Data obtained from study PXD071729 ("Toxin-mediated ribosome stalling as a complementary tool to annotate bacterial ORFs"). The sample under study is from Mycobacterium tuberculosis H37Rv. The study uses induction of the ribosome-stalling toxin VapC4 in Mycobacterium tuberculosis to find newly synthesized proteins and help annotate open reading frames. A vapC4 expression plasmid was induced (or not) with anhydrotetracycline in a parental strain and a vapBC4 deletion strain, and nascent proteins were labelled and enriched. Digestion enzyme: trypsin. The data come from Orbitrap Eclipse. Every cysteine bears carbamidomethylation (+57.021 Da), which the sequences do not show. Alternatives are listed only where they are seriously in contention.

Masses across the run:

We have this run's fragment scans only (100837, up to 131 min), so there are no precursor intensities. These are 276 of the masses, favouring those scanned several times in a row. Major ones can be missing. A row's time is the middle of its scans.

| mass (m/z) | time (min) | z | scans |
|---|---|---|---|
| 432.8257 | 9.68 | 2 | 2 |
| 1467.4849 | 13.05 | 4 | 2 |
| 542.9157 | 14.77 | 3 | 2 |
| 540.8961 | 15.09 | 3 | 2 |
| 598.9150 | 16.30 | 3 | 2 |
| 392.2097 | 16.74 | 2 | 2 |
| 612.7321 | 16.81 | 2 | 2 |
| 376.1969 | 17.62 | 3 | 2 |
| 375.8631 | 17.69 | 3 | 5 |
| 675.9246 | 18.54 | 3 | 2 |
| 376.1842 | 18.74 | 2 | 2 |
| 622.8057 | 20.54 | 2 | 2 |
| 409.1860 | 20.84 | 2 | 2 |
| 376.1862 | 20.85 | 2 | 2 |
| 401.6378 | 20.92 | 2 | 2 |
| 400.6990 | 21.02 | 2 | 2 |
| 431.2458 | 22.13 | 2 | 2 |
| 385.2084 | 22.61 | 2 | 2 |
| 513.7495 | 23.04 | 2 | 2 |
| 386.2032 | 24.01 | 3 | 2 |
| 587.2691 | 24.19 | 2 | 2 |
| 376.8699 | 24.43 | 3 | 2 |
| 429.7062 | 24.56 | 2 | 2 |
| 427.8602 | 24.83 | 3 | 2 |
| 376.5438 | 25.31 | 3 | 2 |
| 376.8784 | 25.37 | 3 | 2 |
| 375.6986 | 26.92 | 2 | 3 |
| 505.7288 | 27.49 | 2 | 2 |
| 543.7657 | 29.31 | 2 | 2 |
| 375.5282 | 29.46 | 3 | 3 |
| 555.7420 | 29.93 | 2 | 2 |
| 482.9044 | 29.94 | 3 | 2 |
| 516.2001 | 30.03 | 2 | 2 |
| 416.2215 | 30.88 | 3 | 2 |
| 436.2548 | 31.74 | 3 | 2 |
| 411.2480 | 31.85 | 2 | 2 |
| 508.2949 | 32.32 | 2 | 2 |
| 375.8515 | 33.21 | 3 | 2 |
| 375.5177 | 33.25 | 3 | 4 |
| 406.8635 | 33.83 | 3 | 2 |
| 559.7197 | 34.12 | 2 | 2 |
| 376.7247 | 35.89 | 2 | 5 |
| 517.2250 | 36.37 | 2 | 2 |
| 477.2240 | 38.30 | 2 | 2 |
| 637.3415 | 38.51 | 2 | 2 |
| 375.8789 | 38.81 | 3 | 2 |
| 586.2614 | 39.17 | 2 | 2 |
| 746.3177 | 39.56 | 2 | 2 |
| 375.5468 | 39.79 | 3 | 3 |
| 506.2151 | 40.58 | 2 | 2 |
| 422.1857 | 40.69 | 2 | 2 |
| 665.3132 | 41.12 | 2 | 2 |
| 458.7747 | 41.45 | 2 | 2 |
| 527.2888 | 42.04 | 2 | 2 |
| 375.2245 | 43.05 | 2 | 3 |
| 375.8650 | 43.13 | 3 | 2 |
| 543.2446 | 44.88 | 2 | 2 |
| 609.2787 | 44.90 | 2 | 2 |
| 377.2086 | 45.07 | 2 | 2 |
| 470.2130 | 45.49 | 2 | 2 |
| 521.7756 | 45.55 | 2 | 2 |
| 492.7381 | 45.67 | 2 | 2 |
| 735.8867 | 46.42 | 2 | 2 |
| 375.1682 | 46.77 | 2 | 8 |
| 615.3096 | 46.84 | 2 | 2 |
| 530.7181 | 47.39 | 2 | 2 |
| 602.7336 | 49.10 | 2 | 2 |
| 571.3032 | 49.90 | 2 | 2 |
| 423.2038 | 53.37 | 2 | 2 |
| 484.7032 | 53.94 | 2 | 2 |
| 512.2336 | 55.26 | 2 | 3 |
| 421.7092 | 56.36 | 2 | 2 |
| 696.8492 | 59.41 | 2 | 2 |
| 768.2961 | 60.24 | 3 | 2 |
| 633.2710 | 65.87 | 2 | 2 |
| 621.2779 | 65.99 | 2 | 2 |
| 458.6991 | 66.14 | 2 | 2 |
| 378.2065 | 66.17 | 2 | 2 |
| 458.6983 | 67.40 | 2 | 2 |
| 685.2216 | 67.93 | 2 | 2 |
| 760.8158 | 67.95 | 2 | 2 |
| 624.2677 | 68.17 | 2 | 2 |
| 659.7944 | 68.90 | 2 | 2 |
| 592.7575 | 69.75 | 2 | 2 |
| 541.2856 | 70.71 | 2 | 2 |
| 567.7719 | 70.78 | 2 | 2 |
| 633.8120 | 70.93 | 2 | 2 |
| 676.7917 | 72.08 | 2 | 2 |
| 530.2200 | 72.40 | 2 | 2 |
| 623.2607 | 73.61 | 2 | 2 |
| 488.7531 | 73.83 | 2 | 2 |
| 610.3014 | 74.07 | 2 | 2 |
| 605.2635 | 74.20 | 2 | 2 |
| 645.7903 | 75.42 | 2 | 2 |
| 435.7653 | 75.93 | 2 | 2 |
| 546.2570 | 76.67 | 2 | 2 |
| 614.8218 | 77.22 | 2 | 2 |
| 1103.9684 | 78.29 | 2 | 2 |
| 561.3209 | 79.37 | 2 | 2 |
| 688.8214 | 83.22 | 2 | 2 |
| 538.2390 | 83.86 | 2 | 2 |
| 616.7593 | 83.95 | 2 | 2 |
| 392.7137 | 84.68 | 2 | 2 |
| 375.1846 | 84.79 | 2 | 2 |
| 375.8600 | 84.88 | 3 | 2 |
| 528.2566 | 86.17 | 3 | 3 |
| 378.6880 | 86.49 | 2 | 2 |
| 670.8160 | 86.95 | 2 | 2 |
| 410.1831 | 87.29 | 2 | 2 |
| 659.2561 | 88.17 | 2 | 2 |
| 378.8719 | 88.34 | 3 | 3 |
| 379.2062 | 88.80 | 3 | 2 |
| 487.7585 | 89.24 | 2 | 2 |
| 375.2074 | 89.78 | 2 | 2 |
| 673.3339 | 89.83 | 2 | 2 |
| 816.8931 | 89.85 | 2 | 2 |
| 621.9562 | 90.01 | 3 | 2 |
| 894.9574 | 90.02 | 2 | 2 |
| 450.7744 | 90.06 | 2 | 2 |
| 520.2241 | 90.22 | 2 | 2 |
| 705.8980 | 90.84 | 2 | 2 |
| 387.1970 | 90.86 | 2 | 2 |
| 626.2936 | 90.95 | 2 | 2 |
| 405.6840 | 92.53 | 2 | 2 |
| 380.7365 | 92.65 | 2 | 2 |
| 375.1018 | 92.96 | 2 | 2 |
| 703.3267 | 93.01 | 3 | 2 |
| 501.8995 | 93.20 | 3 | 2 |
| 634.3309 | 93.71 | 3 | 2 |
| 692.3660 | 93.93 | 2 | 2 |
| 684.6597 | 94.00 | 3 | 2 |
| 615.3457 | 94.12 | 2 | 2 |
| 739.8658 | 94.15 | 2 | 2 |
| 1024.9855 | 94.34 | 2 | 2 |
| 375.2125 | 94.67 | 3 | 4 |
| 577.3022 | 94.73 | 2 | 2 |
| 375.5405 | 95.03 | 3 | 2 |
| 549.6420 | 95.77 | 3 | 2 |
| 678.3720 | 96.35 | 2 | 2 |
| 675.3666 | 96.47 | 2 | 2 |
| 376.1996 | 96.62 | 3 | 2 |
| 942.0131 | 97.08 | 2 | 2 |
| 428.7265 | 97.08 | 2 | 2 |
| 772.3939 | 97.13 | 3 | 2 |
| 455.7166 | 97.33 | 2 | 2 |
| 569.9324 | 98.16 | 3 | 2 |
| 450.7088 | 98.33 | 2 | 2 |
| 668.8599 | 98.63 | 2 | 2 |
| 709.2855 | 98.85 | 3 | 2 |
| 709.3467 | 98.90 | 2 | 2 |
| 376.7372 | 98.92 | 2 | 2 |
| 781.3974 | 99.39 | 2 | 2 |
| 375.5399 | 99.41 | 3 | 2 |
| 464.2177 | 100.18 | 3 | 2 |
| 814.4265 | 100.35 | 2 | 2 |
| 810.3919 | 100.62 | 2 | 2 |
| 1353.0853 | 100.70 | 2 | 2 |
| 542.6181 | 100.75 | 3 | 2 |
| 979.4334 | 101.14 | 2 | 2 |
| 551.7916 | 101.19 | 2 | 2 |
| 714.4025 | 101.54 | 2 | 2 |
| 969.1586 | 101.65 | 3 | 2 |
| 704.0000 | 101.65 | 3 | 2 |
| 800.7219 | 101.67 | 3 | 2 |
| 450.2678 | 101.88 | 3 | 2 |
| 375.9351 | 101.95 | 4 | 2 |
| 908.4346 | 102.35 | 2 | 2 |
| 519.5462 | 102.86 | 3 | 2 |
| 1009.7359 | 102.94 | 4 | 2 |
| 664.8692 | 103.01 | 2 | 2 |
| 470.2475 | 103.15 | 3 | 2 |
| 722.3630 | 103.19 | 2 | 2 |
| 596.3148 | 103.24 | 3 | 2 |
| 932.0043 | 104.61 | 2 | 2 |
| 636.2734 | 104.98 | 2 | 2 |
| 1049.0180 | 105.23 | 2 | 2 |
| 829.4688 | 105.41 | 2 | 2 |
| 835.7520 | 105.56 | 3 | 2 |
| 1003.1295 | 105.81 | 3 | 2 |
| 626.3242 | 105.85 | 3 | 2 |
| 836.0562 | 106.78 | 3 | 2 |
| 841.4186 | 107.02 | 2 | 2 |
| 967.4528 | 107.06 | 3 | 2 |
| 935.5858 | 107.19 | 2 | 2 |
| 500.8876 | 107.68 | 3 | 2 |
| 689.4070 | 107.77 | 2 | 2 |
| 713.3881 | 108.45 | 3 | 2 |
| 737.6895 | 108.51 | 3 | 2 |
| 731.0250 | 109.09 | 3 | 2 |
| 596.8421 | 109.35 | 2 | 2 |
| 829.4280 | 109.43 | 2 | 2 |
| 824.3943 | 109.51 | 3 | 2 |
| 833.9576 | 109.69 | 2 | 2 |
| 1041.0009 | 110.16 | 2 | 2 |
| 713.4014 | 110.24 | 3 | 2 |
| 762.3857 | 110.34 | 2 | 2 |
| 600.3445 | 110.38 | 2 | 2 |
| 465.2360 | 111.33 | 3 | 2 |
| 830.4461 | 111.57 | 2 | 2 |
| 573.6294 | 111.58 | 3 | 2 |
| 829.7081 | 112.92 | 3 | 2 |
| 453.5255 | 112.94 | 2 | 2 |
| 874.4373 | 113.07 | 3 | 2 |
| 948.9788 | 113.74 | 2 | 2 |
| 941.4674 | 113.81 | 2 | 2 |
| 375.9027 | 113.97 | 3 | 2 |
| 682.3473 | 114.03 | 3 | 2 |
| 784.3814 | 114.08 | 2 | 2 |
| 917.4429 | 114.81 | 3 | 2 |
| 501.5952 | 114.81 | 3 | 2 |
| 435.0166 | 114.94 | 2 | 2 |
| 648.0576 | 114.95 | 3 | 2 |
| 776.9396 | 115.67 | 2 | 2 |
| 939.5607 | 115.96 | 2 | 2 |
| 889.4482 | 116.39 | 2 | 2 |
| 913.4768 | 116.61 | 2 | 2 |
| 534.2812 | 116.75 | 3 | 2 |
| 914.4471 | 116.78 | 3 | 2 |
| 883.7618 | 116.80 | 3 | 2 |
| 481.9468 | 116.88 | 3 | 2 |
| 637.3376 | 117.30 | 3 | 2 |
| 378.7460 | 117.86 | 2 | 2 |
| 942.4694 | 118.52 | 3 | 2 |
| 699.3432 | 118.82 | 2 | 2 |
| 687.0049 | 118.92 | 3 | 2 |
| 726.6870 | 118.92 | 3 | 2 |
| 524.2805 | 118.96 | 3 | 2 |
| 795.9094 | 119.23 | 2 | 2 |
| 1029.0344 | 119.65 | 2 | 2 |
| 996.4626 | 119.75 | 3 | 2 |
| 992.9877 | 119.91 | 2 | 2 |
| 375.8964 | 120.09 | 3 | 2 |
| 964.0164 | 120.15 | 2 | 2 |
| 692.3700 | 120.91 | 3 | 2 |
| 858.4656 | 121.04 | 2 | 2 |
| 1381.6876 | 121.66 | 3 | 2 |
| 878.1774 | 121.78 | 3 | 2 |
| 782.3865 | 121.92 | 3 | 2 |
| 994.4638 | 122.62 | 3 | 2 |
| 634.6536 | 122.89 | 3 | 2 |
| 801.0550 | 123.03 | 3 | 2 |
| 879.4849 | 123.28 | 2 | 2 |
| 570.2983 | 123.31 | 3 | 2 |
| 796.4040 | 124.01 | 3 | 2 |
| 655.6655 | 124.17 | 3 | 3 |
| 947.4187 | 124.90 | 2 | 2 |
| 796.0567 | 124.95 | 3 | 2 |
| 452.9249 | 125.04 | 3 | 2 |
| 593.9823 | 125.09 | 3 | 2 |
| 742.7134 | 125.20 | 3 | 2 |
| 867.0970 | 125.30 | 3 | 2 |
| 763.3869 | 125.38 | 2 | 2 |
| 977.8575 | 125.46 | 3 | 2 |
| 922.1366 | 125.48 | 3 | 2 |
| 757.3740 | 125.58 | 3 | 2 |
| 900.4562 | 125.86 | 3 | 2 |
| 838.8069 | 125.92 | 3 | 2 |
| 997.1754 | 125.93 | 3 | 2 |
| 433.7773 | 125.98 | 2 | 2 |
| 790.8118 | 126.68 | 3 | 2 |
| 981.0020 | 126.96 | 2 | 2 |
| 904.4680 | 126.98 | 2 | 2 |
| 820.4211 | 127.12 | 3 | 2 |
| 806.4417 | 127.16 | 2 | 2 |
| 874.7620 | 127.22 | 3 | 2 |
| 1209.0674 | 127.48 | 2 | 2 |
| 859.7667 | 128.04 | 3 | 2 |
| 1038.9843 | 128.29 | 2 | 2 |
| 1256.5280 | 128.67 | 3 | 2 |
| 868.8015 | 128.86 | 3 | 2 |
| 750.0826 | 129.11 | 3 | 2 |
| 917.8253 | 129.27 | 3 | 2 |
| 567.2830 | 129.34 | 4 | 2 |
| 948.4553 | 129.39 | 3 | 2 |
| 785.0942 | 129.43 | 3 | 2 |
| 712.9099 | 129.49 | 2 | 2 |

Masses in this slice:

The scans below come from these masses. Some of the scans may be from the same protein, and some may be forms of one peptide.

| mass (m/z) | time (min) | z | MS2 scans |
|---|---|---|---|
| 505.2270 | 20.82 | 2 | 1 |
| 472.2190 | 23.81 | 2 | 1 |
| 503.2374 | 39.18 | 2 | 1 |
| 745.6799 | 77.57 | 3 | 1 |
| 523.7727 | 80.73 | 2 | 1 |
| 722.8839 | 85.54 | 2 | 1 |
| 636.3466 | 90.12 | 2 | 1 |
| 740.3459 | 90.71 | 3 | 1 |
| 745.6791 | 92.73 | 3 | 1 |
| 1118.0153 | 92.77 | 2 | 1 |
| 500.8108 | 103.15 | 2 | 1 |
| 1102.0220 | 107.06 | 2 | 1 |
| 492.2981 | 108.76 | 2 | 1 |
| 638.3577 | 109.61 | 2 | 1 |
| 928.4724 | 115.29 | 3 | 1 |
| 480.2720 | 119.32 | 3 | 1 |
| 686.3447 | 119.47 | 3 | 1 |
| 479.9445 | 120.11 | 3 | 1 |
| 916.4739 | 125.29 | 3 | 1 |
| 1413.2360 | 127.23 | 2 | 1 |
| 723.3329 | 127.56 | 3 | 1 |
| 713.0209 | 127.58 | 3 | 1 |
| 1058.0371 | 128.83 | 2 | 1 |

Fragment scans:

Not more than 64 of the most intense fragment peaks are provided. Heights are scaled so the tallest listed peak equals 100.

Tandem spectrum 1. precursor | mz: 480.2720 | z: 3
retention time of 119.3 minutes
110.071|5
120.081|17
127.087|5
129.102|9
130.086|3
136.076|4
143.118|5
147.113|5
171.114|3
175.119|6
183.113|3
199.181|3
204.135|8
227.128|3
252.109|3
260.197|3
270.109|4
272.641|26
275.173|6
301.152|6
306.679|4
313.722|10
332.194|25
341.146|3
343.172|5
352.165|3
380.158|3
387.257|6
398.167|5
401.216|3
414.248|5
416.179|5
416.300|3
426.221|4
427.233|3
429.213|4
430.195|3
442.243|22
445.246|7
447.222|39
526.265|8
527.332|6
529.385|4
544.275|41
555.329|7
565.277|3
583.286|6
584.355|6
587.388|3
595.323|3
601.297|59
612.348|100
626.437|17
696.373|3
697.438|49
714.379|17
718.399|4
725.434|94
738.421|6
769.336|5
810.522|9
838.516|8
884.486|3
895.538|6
Candidates:
  RGEVIGLLGPN(deam)GAGK (prob. 99%)
Ions assigned: 129.102 y1-H2O; 130.086 y1-NH3; 143.118 int(IG-CO); 147.113 y1; 171.114 int(IG); 204.135 y2; 270.109 int(GPN(deam)); 272.641 y6++; 275.173 y3; 301.152 y7++; 306.679 b6++; 332.194 y4; 341.146 int(PN(deam)GA); 343.172 b3; 398.167 int(PN(deam)GAG); 414.248 a4; 430.195 y5-NH3; 442.243 b4; 447.222 y5; 527.332 a5; 544.275 y6; 555.329 b5; 584.355 a6; 595.323 b6-NH3; 601.297 y7; 612.348 b6; 697.438 a7; 714.379 y8; 725.434 b7; 810.522 a8; 838.516 b8; 884.486 y10; 895.538 b9

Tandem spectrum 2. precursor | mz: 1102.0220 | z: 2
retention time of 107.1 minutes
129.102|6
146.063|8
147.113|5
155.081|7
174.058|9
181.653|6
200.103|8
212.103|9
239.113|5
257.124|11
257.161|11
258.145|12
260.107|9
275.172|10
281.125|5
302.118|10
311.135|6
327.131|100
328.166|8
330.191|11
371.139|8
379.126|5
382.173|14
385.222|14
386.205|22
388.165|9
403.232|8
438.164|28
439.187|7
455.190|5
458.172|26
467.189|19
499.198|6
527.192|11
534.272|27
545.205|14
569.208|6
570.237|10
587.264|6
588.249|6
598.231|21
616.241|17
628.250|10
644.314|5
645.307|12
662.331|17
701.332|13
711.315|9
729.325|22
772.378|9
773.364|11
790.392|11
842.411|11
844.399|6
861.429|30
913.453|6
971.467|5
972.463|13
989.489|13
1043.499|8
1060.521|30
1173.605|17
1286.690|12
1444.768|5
Candidates:
  (ac)-MQPGGDMSALLAQAQQMQQK (prob. 99%)
Ions assigned: 129.102 y1-H2O; 146.063 a1; 147.113 y1; 174.058 b1; 212.103 int(PGG); 257.161 y2-H2O; 258.145 y2-NH3; 275.172 y2; 302.118 b2; 327.131 int(PGGD); 385.222 y3-H2O; 386.205 y3-NH3; 388.165 int(QQM); 403.232 y3; 458.172 int(PGGDM); 534.272 y4; 545.205 int(PGGDMS); 628.250 b6; 645.307 y5-NH3; 662.331 y5; 773.364 y6-NH3; 790.392 y6; 844.399 y7-NH3; 861.429 y7; 972.463 y8-NH3; 989.489 y8; 1043.499 y9-NH3; 1060.521 y9; 1173.605 y10; 1286.690 y11; 1444.768 y13

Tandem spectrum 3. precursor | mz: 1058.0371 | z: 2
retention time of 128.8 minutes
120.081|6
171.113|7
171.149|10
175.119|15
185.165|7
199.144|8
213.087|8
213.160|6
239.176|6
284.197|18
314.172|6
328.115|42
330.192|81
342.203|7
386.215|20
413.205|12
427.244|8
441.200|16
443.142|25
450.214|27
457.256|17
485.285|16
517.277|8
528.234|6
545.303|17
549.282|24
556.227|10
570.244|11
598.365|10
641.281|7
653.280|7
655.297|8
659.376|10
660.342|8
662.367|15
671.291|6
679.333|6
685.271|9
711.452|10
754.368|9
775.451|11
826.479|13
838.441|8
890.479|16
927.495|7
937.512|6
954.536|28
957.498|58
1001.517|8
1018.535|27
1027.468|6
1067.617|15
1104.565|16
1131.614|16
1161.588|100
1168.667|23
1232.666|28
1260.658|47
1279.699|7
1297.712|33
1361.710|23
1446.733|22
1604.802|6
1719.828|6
Candidates:
  VVDPDDIETLQDLIVGAM(ox)R (prob. 99%)
Ions assigned: 171.149 a2; 175.119 y1; 199.144 b2; 314.172 b3; 328.115 int(DPD); 342.203 int(DLI); 386.215 y4-CH4SO; 441.200 int(PDDI); 443.142 int(DPDD); 450.214 y4; 485.285 y5-CH4SO; 549.282 y5; 570.244 int(PDDIE); 598.365 y6-CH4SO; 641.281 b6; 662.367 y6; 671.291 int(PDDIET); 711.452 y7-CH4SO; 754.368 b7; 775.451 y7; 826.479 y8-CH4SO; 890.479 y8; 954.536 y9-CH4SO; 1001.517 y9-NH3; 1018.535 y9; 1067.617 y10-CH4SO; 1131.614 y10; 1168.667 y11-CH4SO; 1232.666 y11; 1297.712 y12-CH4SO; 1361.710 y12
Probable co-eluting peptide: VALIDGTWVGFPTVDQIER (2+, m/z 1058.56): 171.113 b2; 284.197 b3; 545.303 y4; 957.498 y8; 1104.565 y9; 1161.588 y10; 1260.658 y11; 1446.733 y12; 1604.802 y14; 1719.828 y15

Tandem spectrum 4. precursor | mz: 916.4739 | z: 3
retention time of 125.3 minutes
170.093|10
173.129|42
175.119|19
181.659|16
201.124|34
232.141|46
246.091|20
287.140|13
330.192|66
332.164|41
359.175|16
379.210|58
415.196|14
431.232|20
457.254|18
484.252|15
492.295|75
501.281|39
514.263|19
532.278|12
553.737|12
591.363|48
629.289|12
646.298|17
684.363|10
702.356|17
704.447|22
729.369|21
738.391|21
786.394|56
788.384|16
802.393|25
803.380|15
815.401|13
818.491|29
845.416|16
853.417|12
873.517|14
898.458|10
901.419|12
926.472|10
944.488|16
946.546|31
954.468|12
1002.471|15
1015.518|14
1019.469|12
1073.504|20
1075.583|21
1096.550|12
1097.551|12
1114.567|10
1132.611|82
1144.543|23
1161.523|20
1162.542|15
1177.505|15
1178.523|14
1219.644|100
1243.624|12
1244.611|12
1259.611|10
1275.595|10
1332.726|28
Candidates:
  SIMVTGQQVAVDDALSGEQNLVLFGR (prob. 99%)
Ions assigned: 173.129 a2; 175.119 y1; 201.124 b2; 232.141 y2; 332.164 b3; 379.210 y3; 415.196 int(TGQQ); 431.232 b4; 492.295 y4; 532.278 b5; 591.363 y5; 704.447 y6; 818.491 y7; 845.416 b8; 926.472 b9-H2O; 944.488 b9; 946.546 y8; 1015.518 b10; 1075.583 y9; 1132.611 y10; 1219.644 y11; 1332.726 y12
Probable co-eluting peptide: NMITGAAQM(ox)DGAILVVAATDGPMPQTR (3+, m/z 915.78): 246.091 b2; 359.175 b3; 501.281 y4; 729.369 y6; 786.394 y7; 901.419 y8; 1002.471 y9; 1073.504 y10; 1144.543 y11; 1177.505 b12

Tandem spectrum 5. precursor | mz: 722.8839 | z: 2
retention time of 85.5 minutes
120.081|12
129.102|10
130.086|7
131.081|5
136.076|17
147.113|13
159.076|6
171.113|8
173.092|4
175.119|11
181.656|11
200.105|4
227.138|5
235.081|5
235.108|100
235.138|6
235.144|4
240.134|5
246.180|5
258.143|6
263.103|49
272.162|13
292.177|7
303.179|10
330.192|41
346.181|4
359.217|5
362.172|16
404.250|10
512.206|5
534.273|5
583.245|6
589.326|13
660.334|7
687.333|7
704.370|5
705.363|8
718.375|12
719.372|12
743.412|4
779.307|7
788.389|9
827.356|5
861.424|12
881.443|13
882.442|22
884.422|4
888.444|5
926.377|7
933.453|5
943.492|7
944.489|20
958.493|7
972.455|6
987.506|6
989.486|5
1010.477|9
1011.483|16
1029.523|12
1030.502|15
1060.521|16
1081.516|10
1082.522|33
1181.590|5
Relative to scan 2, the neutral mass is about 758.28 Da lighter. Shared peaks include that scan's y1, y4, y7, y8 and y9.
Candidates:
  SALLAQAQQMQQK (prob. 90%)
Ions assigned: 129.102 y1-H2O; 130.086 y1-NH3; 131.081 a2; 147.113 y1; 159.076 b2; 258.143 y2-NH3; 272.162 b3; 534.273 y4; 861.424 y7; 972.455 y8-NH3; 989.486 y8; 1060.521 y9
Probable co-eluting peptide: DFVAEYEGQSAVK (2+, m/z 721.84): 246.180 y2; 263.103 b2; 362.172 b3; 404.250 y4; 718.375 y7; 881.443 y8; 1010.477 y9; 1081.516 y10

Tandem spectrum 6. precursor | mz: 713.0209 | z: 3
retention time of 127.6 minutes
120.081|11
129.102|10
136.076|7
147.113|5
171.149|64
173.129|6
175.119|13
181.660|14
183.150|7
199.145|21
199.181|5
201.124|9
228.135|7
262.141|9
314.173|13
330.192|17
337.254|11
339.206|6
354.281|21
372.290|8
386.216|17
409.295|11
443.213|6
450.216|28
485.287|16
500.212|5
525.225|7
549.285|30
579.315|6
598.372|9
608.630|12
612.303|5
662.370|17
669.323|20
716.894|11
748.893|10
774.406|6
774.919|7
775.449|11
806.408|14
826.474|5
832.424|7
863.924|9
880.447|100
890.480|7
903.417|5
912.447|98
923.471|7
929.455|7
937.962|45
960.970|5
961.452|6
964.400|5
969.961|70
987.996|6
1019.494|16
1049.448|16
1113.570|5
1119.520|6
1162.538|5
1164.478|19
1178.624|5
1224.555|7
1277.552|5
Compared with scan 3, this peptide measures about 21.98 Da heavier. Shared peaks include scan 3's b2, b3, y1, y4, y5, y6, y7 and y8.
Candidates:
  VVDPDDIETLQDLIVGAM(ox)R + a sodium ion in place of a proton (+21.982 Da) (site open) (prob. 90%)
Ions assigned: 171.149 a2; 175.119 y1; 199.145 b2; 228.135 int(VGA); 314.173 b3; 386.216 y4-CH4SO; 450.216 y4; 485.287 y5-CH4SO; 549.285 y5; 598.372 y6-CH4SO; 608.630 y16+++; 662.370 y6; 716.894 y13-CH4SO++; 748.893 y13++; 774.406 y14-CH4SO++; 775.449 y7; 806.408 y14++; 863.924 y15++; 880.447 y16-CH4SO++; 890.480 y8; 912.447 y16++; 937.962 y17-CH4SO++; 961.452 y17-NH3++; 969.961 y17++; 1019.494 y18++; 1119.520 b10

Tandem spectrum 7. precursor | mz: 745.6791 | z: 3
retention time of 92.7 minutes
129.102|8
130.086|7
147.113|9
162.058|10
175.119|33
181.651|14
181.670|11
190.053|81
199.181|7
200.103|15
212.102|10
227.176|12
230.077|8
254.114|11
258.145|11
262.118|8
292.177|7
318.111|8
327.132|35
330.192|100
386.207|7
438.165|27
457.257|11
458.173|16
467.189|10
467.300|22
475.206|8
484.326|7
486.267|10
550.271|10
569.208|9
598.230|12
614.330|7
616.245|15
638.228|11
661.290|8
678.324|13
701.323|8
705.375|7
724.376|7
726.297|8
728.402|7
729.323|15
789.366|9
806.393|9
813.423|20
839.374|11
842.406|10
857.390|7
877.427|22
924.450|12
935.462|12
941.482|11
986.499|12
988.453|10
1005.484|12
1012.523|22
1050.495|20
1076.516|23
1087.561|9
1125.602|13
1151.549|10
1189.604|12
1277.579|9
Candidates:
  (ac)-M(ox)QPGGDMSALLAQAQQM(ox)QQK (prob. 98%)
Ions assigned: 129.102 y1-H2O; 130.086 y1-NH3; 147.113 y1; 162.058 a1; 190.053 b1; 212.102 int(PGG); 230.077 int(GGD); 254.114 b2-CH4SO; 258.145 y2-NH3; 318.111 b2; 327.132 int(PGGD); 386.207 y3-NH3; 458.173 int(PGGDM); 486.267 y4-CH4SO; 550.271 y4; 614.330 y5-CH4SO; 661.290 y5-NH3; 678.324 y5; 789.366 y6-NH3; 806.393 y6; 813.423 y7-CH4SO; 877.427 y7; 941.482 y8-CH4SO; 988.453 y8-NH3; 1005.484 y8; 1012.523 y9-CH4SO; 1076.516 y9; 1125.602 y10-CH4SO; 1189.604 y10

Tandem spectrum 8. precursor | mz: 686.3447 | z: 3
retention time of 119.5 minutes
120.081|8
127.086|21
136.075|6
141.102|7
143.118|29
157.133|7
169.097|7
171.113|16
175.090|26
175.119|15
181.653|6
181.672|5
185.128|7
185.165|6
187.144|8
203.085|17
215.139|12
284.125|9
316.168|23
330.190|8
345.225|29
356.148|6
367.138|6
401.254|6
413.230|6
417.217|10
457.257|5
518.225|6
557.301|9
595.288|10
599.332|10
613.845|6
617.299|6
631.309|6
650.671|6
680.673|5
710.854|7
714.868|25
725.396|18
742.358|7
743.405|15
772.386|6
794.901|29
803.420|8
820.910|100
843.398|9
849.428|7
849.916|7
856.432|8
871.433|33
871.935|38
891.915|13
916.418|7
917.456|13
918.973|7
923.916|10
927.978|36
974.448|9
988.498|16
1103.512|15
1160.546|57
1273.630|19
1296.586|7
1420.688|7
Candidates:
  AMLTPDSDRITMPAPDGIR (prob. 99%)
Ions assigned: 141.102 int(PA-CO); 143.118 int(GI-CO); 169.097 int(PA); 171.113 int(GI); 175.090 a2; 175.119 y1; 187.144 int(LT-CO); 203.085 b2; 215.139 int(LT); 284.125 int(APD); 316.168 b3; 345.225 y3; 417.217 b4; 557.301 y5; 613.845 y11++; 680.673 prec-NH3+++; 714.868 y13++; 725.396 y7; 742.358 b14-NH3++; 772.386 y14++; 820.910 y15++; 856.432 y8; 871.433 y16++; 871.935 y16++ 13C; 918.973 y17-H2O++; 927.978 y17++

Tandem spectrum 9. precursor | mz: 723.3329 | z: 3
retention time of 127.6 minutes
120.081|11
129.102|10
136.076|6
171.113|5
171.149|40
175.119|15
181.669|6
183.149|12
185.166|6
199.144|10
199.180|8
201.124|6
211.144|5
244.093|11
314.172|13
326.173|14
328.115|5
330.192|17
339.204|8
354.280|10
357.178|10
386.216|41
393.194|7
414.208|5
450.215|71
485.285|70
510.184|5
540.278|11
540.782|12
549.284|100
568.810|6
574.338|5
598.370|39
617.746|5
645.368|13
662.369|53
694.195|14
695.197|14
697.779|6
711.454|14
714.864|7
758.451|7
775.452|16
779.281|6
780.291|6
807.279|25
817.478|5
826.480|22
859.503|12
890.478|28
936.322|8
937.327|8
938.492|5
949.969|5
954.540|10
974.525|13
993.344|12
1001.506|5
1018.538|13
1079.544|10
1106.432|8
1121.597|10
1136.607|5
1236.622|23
Compared with scan 3, this peptide measures about 52.92 Da heavier. Recurring here: that scan's b3, y1, y4, y5, y6, y7, y8 and y9. Moved by the same mass: scan 3's b6 to 694.195, b7 to 807.279.
Candidates:
  VVDPDDIETLQDLIVGAM(ox)R, carrying an iron(III) ion in place of three protons (+52.911 Da) at an undetermined site (prob. 90%)
Ions assigned: 171.149 a2; 175.119 y1; 199.144 b2; 244.093 int(QD); 314.172 b3; 357.178 int(LQD); 386.216 y4-CH4SO; 393.194 y3; 450.215 y4; 485.285 y5-CH4SO; 549.284 y5; 598.370 y6-CH4SO; 662.369 y6; 694.195 b6; 711.454 y7-CH4SO; 775.452 y7; 779.281 a7; 807.279 b7; 826.480 y8-CH4SO; 890.478 y8; 936.322 b8; 937.327 b8 13C; 954.540 y9-CH4SO; 1001.506 y9-NH3; 1018.538 y9

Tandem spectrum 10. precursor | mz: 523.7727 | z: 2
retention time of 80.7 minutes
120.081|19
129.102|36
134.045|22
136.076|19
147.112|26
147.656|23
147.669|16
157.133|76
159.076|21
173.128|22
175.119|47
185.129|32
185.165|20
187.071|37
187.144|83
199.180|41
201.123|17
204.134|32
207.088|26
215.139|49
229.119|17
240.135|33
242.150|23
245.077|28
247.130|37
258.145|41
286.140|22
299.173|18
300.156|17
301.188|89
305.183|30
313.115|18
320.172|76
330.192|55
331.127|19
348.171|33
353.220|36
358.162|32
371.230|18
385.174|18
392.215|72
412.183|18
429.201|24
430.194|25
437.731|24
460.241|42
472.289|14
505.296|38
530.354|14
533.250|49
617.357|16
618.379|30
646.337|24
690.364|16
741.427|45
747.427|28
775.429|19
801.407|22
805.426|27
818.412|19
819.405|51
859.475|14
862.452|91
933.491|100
Candidates:
  GSGEVIGVTID (prob. 85%)
Ions assigned: 134.045 y1; 229.119 y2-H2O; 247.130 y2; 313.115 b4-H2O; 331.127 b4; 348.171 y3; 412.183 b5-H2O; 430.194 b5; 617.357 y6

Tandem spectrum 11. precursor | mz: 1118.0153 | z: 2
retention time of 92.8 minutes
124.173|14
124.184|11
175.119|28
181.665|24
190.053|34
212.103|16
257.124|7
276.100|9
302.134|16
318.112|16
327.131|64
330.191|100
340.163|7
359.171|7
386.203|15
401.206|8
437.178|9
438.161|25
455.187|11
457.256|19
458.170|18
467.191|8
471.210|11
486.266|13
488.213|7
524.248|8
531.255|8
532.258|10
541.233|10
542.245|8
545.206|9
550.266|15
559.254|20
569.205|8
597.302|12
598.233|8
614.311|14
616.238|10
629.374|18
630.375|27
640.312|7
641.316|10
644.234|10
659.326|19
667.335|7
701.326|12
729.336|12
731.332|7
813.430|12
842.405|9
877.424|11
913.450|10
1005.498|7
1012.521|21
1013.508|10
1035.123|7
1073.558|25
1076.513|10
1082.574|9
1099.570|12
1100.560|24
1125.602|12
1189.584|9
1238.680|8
Same neutral mass as scan 7, at another charge and at about the same time. Recurring here: that scan's b1, b2, y4, y7, y9 and y10.
Candidates:
  (ac)-M(ox)QPGGDMSALLAQAQQM(ox)QQK (prob. 90%)
Ions assigned: 190.053 b1; 318.112 b2; 386.203 y3-NH3; 486.266 y4-CH4SO; 532.258 y4-H2O; 550.266 y4; 616.238 a6; 644.234 b6; 877.424 y7; 1012.521 y9-CH4SO; 1076.513 y9; 1125.602 y10-CH4SO; 1189.584 y10; 1238.680 y11-CH4SO

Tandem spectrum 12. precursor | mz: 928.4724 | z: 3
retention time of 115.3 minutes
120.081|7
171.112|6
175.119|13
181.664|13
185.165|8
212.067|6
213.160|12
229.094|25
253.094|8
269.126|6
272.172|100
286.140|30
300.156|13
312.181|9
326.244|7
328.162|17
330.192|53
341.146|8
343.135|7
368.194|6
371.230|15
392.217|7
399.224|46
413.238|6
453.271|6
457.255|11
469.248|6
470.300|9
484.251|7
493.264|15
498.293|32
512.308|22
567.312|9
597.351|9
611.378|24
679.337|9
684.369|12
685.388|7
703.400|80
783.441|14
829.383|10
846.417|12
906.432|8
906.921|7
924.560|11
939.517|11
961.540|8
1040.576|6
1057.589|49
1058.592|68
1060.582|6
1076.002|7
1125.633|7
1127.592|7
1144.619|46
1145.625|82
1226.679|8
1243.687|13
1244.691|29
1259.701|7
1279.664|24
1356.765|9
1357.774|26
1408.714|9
Candidates:
  NNVVAANYPFATIEPNEGVVSLPDPR (prob. 90%)
Ions assigned: 120.081 Imm-F; 175.119 y1; 212.067 b2-NH3; 229.094 b2; 272.172 y2; 286.140 int(EGV); 328.162 b3; 341.146 int(EPN); 392.217 y7++; 484.251 y4; 684.369 y6; 783.441 y7; 829.383 b8-NH3; 846.417 b8; 939.517 y9; 1279.664 y12; 1408.714 y13
Probable co-eluting peptide: NNNLPLANPVNPTSITSNPQILLANR (3+, m/z 929.17): 343.135 b3; 924.560 y8; 1125.633 y10; 1226.679 y11

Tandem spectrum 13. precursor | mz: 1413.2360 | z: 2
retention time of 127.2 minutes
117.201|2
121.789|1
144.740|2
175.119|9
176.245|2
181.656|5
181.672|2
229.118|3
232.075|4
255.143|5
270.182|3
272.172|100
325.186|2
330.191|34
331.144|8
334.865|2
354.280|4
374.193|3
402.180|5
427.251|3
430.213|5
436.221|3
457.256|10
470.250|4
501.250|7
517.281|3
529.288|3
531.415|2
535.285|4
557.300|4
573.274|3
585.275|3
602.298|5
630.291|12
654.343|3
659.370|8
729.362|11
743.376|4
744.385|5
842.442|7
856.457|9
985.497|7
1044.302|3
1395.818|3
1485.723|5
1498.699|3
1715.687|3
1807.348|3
Candidates:
  IDIACGLVVQPQVAFLDEPTTGLDPR picked at isotope +1 (prob. 90%)
Ions assigned: 175.119 y1; 229.118 b2; 232.075 int(AC); 255.143 y2-NH3; 270.182 int(GLV); 272.172 y2; 325.186 int(VQP); 331.144 int(CGL); 402.180 int(IACG); 430.213 int(CGLV); 557.300 y5; 573.274 b5; 602.298 a6; 630.291 b6; 743.376 b7; 744.385 b7 13C; 842.442 b8; 856.457 y8; 985.497 y9

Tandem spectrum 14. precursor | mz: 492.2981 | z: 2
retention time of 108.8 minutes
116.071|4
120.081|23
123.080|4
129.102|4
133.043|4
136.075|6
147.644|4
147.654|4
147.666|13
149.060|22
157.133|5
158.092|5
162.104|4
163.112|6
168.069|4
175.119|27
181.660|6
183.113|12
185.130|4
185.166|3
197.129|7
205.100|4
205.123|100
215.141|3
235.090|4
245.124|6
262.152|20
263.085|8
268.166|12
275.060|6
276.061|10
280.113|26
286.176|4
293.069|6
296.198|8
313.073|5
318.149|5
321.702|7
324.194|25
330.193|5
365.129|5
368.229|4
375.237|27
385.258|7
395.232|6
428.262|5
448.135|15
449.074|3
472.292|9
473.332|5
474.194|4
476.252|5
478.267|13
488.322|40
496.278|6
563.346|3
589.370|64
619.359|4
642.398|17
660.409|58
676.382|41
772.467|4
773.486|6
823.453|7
Candidates:
  (pyro)-QVIATLLSR (prob. 99%)
Ions assigned: 157.133 int(IA-CO); 158.092 y1-NH3; 175.119 y1; 183.113 a2; 185.130 int(IA); 197.129 int(TL-H2O); 215.141 int(TL); 245.124 y2-NH3; 262.152 y2; 268.166 int(IAT-H2O); 286.176 int(IAT); 296.198 a3; 321.702 y6-H2O++; 324.194 b3; 375.237 y3; 395.232 b4; 478.267 b5-H2O; 488.322 y4; 496.278 b5; 589.370 y5; 642.398 y6-H2O; 660.409 y6; 773.486 y7
Probable co-eluting peptide: CFGFSPLR (2+, m/z 492.24): 365.129 b3; 385.258 y3; 472.292 y4; 619.359 y5; 676.382 y6; 823.453 y7

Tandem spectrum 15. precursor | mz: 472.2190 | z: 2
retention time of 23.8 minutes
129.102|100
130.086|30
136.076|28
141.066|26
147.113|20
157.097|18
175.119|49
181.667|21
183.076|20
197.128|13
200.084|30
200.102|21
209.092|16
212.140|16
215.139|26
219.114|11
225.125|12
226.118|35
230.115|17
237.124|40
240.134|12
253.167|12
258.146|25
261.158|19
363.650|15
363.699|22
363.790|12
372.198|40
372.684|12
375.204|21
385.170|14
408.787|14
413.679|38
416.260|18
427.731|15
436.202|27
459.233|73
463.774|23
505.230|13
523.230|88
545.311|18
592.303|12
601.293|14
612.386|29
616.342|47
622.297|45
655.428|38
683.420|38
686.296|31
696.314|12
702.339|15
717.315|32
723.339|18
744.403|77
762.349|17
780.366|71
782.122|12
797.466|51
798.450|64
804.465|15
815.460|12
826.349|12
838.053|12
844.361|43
Candidates:
  VGTYSGGM(ox)R (prob. 99%)
Ions assigned: 129.102 a2; 136.076 Imm-Y; 157.097 b2; 175.119 y1; 240.134 b3-H2O; 258.146 b3; 372.198 y4-CH4SO; 385.170 y7-H2O++; 413.679 y8-H2O++; 436.202 y4; 459.233 y5-CH4SO; 523.230 y5; 622.297 y6-CH4SO; 686.296 y6; 780.366 y8-CH4SO; 826.349 y8-H2O; 844.361 y8

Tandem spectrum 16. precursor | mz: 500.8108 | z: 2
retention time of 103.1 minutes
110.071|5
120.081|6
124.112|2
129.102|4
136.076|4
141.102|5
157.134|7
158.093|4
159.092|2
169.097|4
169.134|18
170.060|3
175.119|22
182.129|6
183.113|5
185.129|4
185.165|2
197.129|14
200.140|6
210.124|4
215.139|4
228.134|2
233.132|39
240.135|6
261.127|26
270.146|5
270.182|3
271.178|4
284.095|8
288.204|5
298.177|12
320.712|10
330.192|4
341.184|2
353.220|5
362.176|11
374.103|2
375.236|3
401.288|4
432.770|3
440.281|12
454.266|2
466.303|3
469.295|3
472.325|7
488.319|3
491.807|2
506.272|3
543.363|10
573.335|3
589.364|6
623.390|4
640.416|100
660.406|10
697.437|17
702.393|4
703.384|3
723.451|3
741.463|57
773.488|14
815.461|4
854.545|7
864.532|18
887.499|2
Against scan 14, this peptide measures about 17.03 Da heavier. Recurring here: that scan's y1, y3, y4, y5, y6 and y7.
Candidates:
  QVIATLLSR (prob. 85%)
Ions assigned: 158.093 y1-NH3; 175.119 y1; 200.140 a2; 210.124 b2-H2O; 228.134 b2; 375.236 y3; 488.319 y4; 491.807 prec-H2O++; 589.364 y5; 660.406 y6; 773.488 y7; 854.545 y8-H2O
Probable co-eluting peptide: M(ox)ITPAALLR (2+, m/z 501.29): 261.127 b2; 288.204 y2; 362.176 b3; 401.288 y3; 472.325 y4; 543.363 y5; 640.416 y6; 741.463 y7

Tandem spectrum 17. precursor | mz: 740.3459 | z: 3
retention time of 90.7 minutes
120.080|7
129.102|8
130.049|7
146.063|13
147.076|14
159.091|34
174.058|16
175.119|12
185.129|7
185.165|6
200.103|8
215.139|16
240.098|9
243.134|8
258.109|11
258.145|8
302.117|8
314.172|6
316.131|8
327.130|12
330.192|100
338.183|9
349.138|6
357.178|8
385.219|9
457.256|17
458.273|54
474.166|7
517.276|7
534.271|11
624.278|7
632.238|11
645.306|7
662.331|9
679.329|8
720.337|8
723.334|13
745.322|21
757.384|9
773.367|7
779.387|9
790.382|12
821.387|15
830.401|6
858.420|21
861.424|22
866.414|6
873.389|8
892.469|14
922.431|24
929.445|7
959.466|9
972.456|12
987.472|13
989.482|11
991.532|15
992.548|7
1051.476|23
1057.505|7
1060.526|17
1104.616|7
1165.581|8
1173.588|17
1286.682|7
Against scan 7, this peptide measures about 16.00 Da lighter. Moved by the same mass: that scan's b1 to 174.058, b2 to 302.117, y4 to 534.271, y5 to 662.331, y6 to 790.382.
Candidates:
  (ac)-MQPGGDM(ox)SALLAQAQQMQQK (prob. 98%)
Ions assigned: 129.102 y1-H2O; 146.063 a1; 174.058 b1; 258.145 y2-NH3; 302.117 b2; 327.130 int(PGGD); 385.219 y3-H2O; 474.166 int(PGGDM(ox)); 534.271 y4; 645.306 y5-NH3; 662.331 y5; 773.367 y6-NH3; 790.382 y6; 861.424 y7; 959.466 y18++; 972.456 y8-NH3; 989.482 y8; 1060.526 y9; 1173.588 y10; 1286.682 y11

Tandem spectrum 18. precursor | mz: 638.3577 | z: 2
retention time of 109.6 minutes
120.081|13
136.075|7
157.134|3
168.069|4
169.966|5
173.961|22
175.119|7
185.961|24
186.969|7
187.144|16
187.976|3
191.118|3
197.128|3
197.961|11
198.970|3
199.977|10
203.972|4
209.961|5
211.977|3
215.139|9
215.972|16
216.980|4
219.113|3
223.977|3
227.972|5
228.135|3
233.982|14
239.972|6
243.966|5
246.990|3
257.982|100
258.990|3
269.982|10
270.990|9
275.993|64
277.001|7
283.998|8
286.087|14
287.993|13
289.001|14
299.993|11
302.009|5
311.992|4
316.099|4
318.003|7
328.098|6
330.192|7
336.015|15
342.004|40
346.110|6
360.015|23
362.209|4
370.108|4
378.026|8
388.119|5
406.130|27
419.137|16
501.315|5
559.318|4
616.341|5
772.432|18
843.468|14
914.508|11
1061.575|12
Candidates:
  TLFAAGVDAAALR (prob. 99%)
Ions assigned: 120.081 Imm-F; 175.119 y1; 187.144 a2; 197.128 b2-H2O; 215.139 b2; 362.209 b3; 501.315 y5; 616.341 y6; 772.432 y8; 843.468 y9; 914.508 y10; 1061.575 y11

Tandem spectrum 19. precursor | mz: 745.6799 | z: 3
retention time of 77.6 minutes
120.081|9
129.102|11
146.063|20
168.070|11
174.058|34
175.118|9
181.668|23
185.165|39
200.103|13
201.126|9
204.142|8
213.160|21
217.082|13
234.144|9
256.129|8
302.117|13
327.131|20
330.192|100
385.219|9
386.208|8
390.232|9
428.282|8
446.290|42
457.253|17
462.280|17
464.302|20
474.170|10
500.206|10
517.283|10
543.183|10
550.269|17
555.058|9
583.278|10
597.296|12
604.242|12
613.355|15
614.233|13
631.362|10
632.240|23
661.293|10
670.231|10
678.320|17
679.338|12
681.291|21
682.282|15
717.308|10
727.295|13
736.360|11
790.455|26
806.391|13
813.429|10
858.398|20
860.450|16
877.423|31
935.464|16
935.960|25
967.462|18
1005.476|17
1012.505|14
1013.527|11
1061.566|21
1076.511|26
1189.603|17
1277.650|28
The same neutral mass as scan 11, at another charge, but 15 min earlier. A modification may sit on another residue here, which would move the fragments between the two sites. Shared peaks include that scan's y4, y7, y9 and y10.
Candidates:
  (ac)-MQPGGDM(ox)SALLAQAQQM(ox)QQK (prob. 90%)
Ions assigned: 129.102 y1-H2O; 146.063 a1; 174.058 b1; 302.117 b2; 327.131 int(PGGD); 385.219 y3-H2O; 386.208 y3-NH3; 550.269 y4; 661.293 y5-NH3; 678.320 y5; 806.391 y6; 877.423 y7; 935.464 y18-CH4SO++; 935.960 y18-CH4SO++ 13C; 967.462 y18++; 1005.476 y8; 1076.511 y9; 1189.603 y10

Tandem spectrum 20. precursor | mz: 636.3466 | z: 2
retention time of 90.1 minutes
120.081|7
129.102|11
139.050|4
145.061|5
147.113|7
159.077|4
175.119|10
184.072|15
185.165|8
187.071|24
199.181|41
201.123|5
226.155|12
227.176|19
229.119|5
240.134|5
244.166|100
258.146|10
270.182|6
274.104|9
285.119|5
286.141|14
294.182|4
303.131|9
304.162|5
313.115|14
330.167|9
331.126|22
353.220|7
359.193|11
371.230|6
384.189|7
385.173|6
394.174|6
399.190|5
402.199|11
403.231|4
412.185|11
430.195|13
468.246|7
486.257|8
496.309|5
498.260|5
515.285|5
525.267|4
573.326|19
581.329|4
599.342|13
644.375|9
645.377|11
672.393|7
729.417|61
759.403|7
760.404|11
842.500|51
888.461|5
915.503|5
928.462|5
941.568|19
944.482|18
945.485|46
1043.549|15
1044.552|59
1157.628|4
Relative to scan 10, the neutral mass is about 225.15 Da heavier. Shared peaks include that scan's b4 and b5. Moved by the same mass: that scan's y1 to 359.193 (y3 here), y3 to 573.326 (y5 here), y6 to 842.500 (y8 here).
Candidates:
  GSGEVIGVTIDPK (prob. 99%)
Ions assigned: 129.102 y1-H2O; 145.061 b2; 147.113 y1; 159.077 int(GE-CO); 184.072 b3-H2O; 187.071 int(GE); 201.123 int(VT); 226.155 y2-H2O; 229.119 int(EV); 240.134 int(GVT-H2O); 244.166 y2; 258.146 int(GVT); 270.182 int(VIG); 274.104 int(SGE); 286.141 int(GEV); 303.131 a4; 313.115 b4-H2O; 330.167 int(TID); 331.126 b4; 359.193 y3; 371.230 int(IGVT); 402.199 a5; 412.185 b5-H2O; 430.195 b5; 525.267 b6-H2O; 573.326 y5; 672.393 y6; 729.417 y7; 842.500 y8; 941.568 y9
Probable co-eluting peptide: IIVGQDQLVER (2+, m/z 635.36): 175.119 y1; 227.176 b2; 304.162 y2; 403.231 y3; 644.375 y5; 759.403 y6; 944.482 y8; 1043.549 y9

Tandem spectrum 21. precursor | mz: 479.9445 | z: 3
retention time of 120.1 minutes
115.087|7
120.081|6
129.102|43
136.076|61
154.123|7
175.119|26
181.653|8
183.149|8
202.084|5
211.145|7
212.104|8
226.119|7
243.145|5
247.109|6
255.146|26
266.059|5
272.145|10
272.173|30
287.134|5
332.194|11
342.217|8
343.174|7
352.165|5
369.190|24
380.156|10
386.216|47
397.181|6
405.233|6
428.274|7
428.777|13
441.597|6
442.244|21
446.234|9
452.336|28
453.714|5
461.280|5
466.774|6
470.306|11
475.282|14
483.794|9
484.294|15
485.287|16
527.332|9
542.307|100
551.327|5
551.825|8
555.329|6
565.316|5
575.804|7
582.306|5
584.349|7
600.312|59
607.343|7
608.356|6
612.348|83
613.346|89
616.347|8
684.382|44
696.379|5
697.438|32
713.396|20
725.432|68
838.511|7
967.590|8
Compared with scan 1, the neutral mass is about 0.98 Da lighter. The peaks in common include scan 1's b3, b4, b5, b6, b7, b8 and y4. Shifted by that mass, divided by the ion's charge: that scan's y5 to 446.234, y6++ to 272.145, y7 to 600.312, y8 to 713.396.
Candidates:
  RGEVIGLLGPNGAGK (prob. 99%)
Ions assigned: 129.102 y1-H2O; 272.145 y6++; 332.194 y4; 343.174 b3; 397.181 int(PNGAG); 405.233 y9-NH3++; 442.244 b4; 446.234 y5; 527.332 a5; 555.329 b5; 584.349 a6; 600.312 y7; 612.348 b6; 697.438 a7; 713.396 y8; 725.432 b7; 838.511 b8
Probable co-eluting peptide: KVNKPLTGQYTAAGVNPR (4+, m/z 479.27): 175.119 y1; 272.173 y2; 342.217 b3; 386.216 y3; 485.287 y4; 542.307 y5; 613.346 y6; 684.382 y7

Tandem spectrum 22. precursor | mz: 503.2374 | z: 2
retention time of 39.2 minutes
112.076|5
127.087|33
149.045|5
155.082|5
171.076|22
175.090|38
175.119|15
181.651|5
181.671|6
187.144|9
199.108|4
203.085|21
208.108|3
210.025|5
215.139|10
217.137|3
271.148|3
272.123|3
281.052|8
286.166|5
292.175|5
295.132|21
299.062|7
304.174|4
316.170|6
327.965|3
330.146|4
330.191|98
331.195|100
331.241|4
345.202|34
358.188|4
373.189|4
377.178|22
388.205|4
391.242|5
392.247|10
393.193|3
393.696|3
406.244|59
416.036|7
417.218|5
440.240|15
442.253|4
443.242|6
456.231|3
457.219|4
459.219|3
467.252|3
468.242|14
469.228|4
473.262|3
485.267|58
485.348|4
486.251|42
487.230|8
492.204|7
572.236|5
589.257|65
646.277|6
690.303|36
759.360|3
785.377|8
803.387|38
Compared with scan 8, this peptide measures about 1051.55 Da lighter. Shared peaks include that scan's b2, b3, b4 and y1. Shifted by that mass, divided by the ion's charge: scan 8's y15++ to 295.132 (y5++ here).
Candidates:
  AMLTPDSDR (prob. 99%)
Ions assigned: 175.090 a2; 175.119 y1; 203.085 b2; 295.132 y5++; 316.170 b3; 377.178 y3; 393.193 y7-H2O++; 417.218 b4; 492.204 y4; 572.236 y5-NH3; 589.257 y5; 690.303 y6; 785.377 y7-H2O; 803.387 y7

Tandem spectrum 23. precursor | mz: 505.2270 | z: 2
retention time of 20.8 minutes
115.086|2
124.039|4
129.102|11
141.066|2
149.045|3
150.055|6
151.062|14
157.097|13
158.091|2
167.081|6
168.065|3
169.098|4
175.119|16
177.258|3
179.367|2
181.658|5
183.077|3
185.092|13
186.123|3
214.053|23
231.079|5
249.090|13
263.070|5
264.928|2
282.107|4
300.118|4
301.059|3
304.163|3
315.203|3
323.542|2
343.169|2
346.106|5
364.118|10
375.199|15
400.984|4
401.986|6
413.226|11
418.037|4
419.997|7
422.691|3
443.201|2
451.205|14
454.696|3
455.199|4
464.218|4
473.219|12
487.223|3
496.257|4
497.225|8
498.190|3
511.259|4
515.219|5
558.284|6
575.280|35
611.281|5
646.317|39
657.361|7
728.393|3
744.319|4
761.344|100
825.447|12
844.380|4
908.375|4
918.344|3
Candidates: none found
Seems to contain ions of: TM(ox)DAAEAER (2+, m/z 505.22): 175.119 y1; 249.090 b2; 304.163 y2; 364.118 b3; 375.199 y3; 575.280 y5; 646.317 y6; 761.344 y7; 908.375 y8

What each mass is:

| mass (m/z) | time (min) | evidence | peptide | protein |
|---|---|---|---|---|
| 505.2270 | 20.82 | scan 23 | unknown | - |
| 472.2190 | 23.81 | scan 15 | VGTYSGGM(ox)R | drrA |
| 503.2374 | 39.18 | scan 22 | AMLTPDSDR | drrA |
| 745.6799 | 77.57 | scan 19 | (ac)-MQPGGDM(ox)SALLAQAQQM(ox)QQK | Rv3716c |
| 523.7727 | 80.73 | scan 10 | GSGEVIGVTID | Rv3716c |
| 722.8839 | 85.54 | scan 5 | SALLAQAQQMQQK | Rv3716c |
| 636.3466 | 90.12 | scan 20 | GSGEVIGVTIDPK | Rv3716c |
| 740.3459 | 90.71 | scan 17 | (ac)-MQPGGDM(ox)SALLAQAQQMQQK | Rv3716c |
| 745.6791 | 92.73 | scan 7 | (ac)-M(ox)QPGGDMSALLAQAQQM(ox)QQK | Rv3716c |
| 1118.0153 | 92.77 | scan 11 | (ac)-M(ox)QPGGDMSALLAQAQQM(ox)QQK | Rv3716c |
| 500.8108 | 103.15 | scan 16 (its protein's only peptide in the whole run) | QVIATLLSR | gpgS (rests on one peptide) |
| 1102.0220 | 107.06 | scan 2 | (ac)-MQPGGDMSALLAQAQQMQQK | Rv3716c |
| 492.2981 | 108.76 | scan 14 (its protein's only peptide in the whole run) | (pyro)-QVIATLLSR | gpgS (rests on one peptide) |
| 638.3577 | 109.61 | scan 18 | TLFAAGVDAAALR | ychF |
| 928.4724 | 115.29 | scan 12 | NNVVAANYPFATIEPNEGVVSLPDPR | ychF |
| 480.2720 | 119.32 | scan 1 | RGEVIGLLGPN(deam)GAGK | drrA |
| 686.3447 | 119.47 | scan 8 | AMLTPDSDRITMPAPDGIR | drrA |
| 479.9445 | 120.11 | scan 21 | RGEVIGLLGPNGAGK | drrA |
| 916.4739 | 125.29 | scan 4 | SIMVTGQQVAVDDALSGEQNLVLFGR | drrA |
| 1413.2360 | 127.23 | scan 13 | IDIACGLVVQPQVAFLDEPTTGLDPR picked at isotope +1 | drrA |
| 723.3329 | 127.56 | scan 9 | VVDPDDIETLQDLIVGAM(ox)R with an iron(III) ion in place of three protons (+52.911 Da); the site is not settled | Rv3716c |
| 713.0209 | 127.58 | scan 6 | VVDPDDIETLQDLIVGAM(ox)R and a sodium ion in place of a proton (+21.982 Da), position not fixed by the fragments | Rv3716c |
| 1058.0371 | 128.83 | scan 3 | VVDPDDIETLQDLIVGAM(ox)R | Rv3716c |

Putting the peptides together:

- Scans 1, 4, 8, 13, 15, 21 and 22: 6 peptides of Doxorubicin resistance ATP-binding protein DrrA (drrA, P9WQL9). These scans cover residues 34-48, 83-108, 138-146, 149-174 and 263-281 of its 331 residues.
- Scans 2, 3, 5, 6, 7, 9, 10, 11, 17, 19 and 20: 5 peptides of Nucleoid-associated protein Rv3716c (Rv3716c, P9WNR9). These scans cover residues 1-20 and 48-79 of its 133 residues.
- Scans 12 and 18: 2 peptides of Ribosome-binding ATPase YchF (ychF, O53459). These scans cover residues 25-50 and 176-188 of its 357 residues.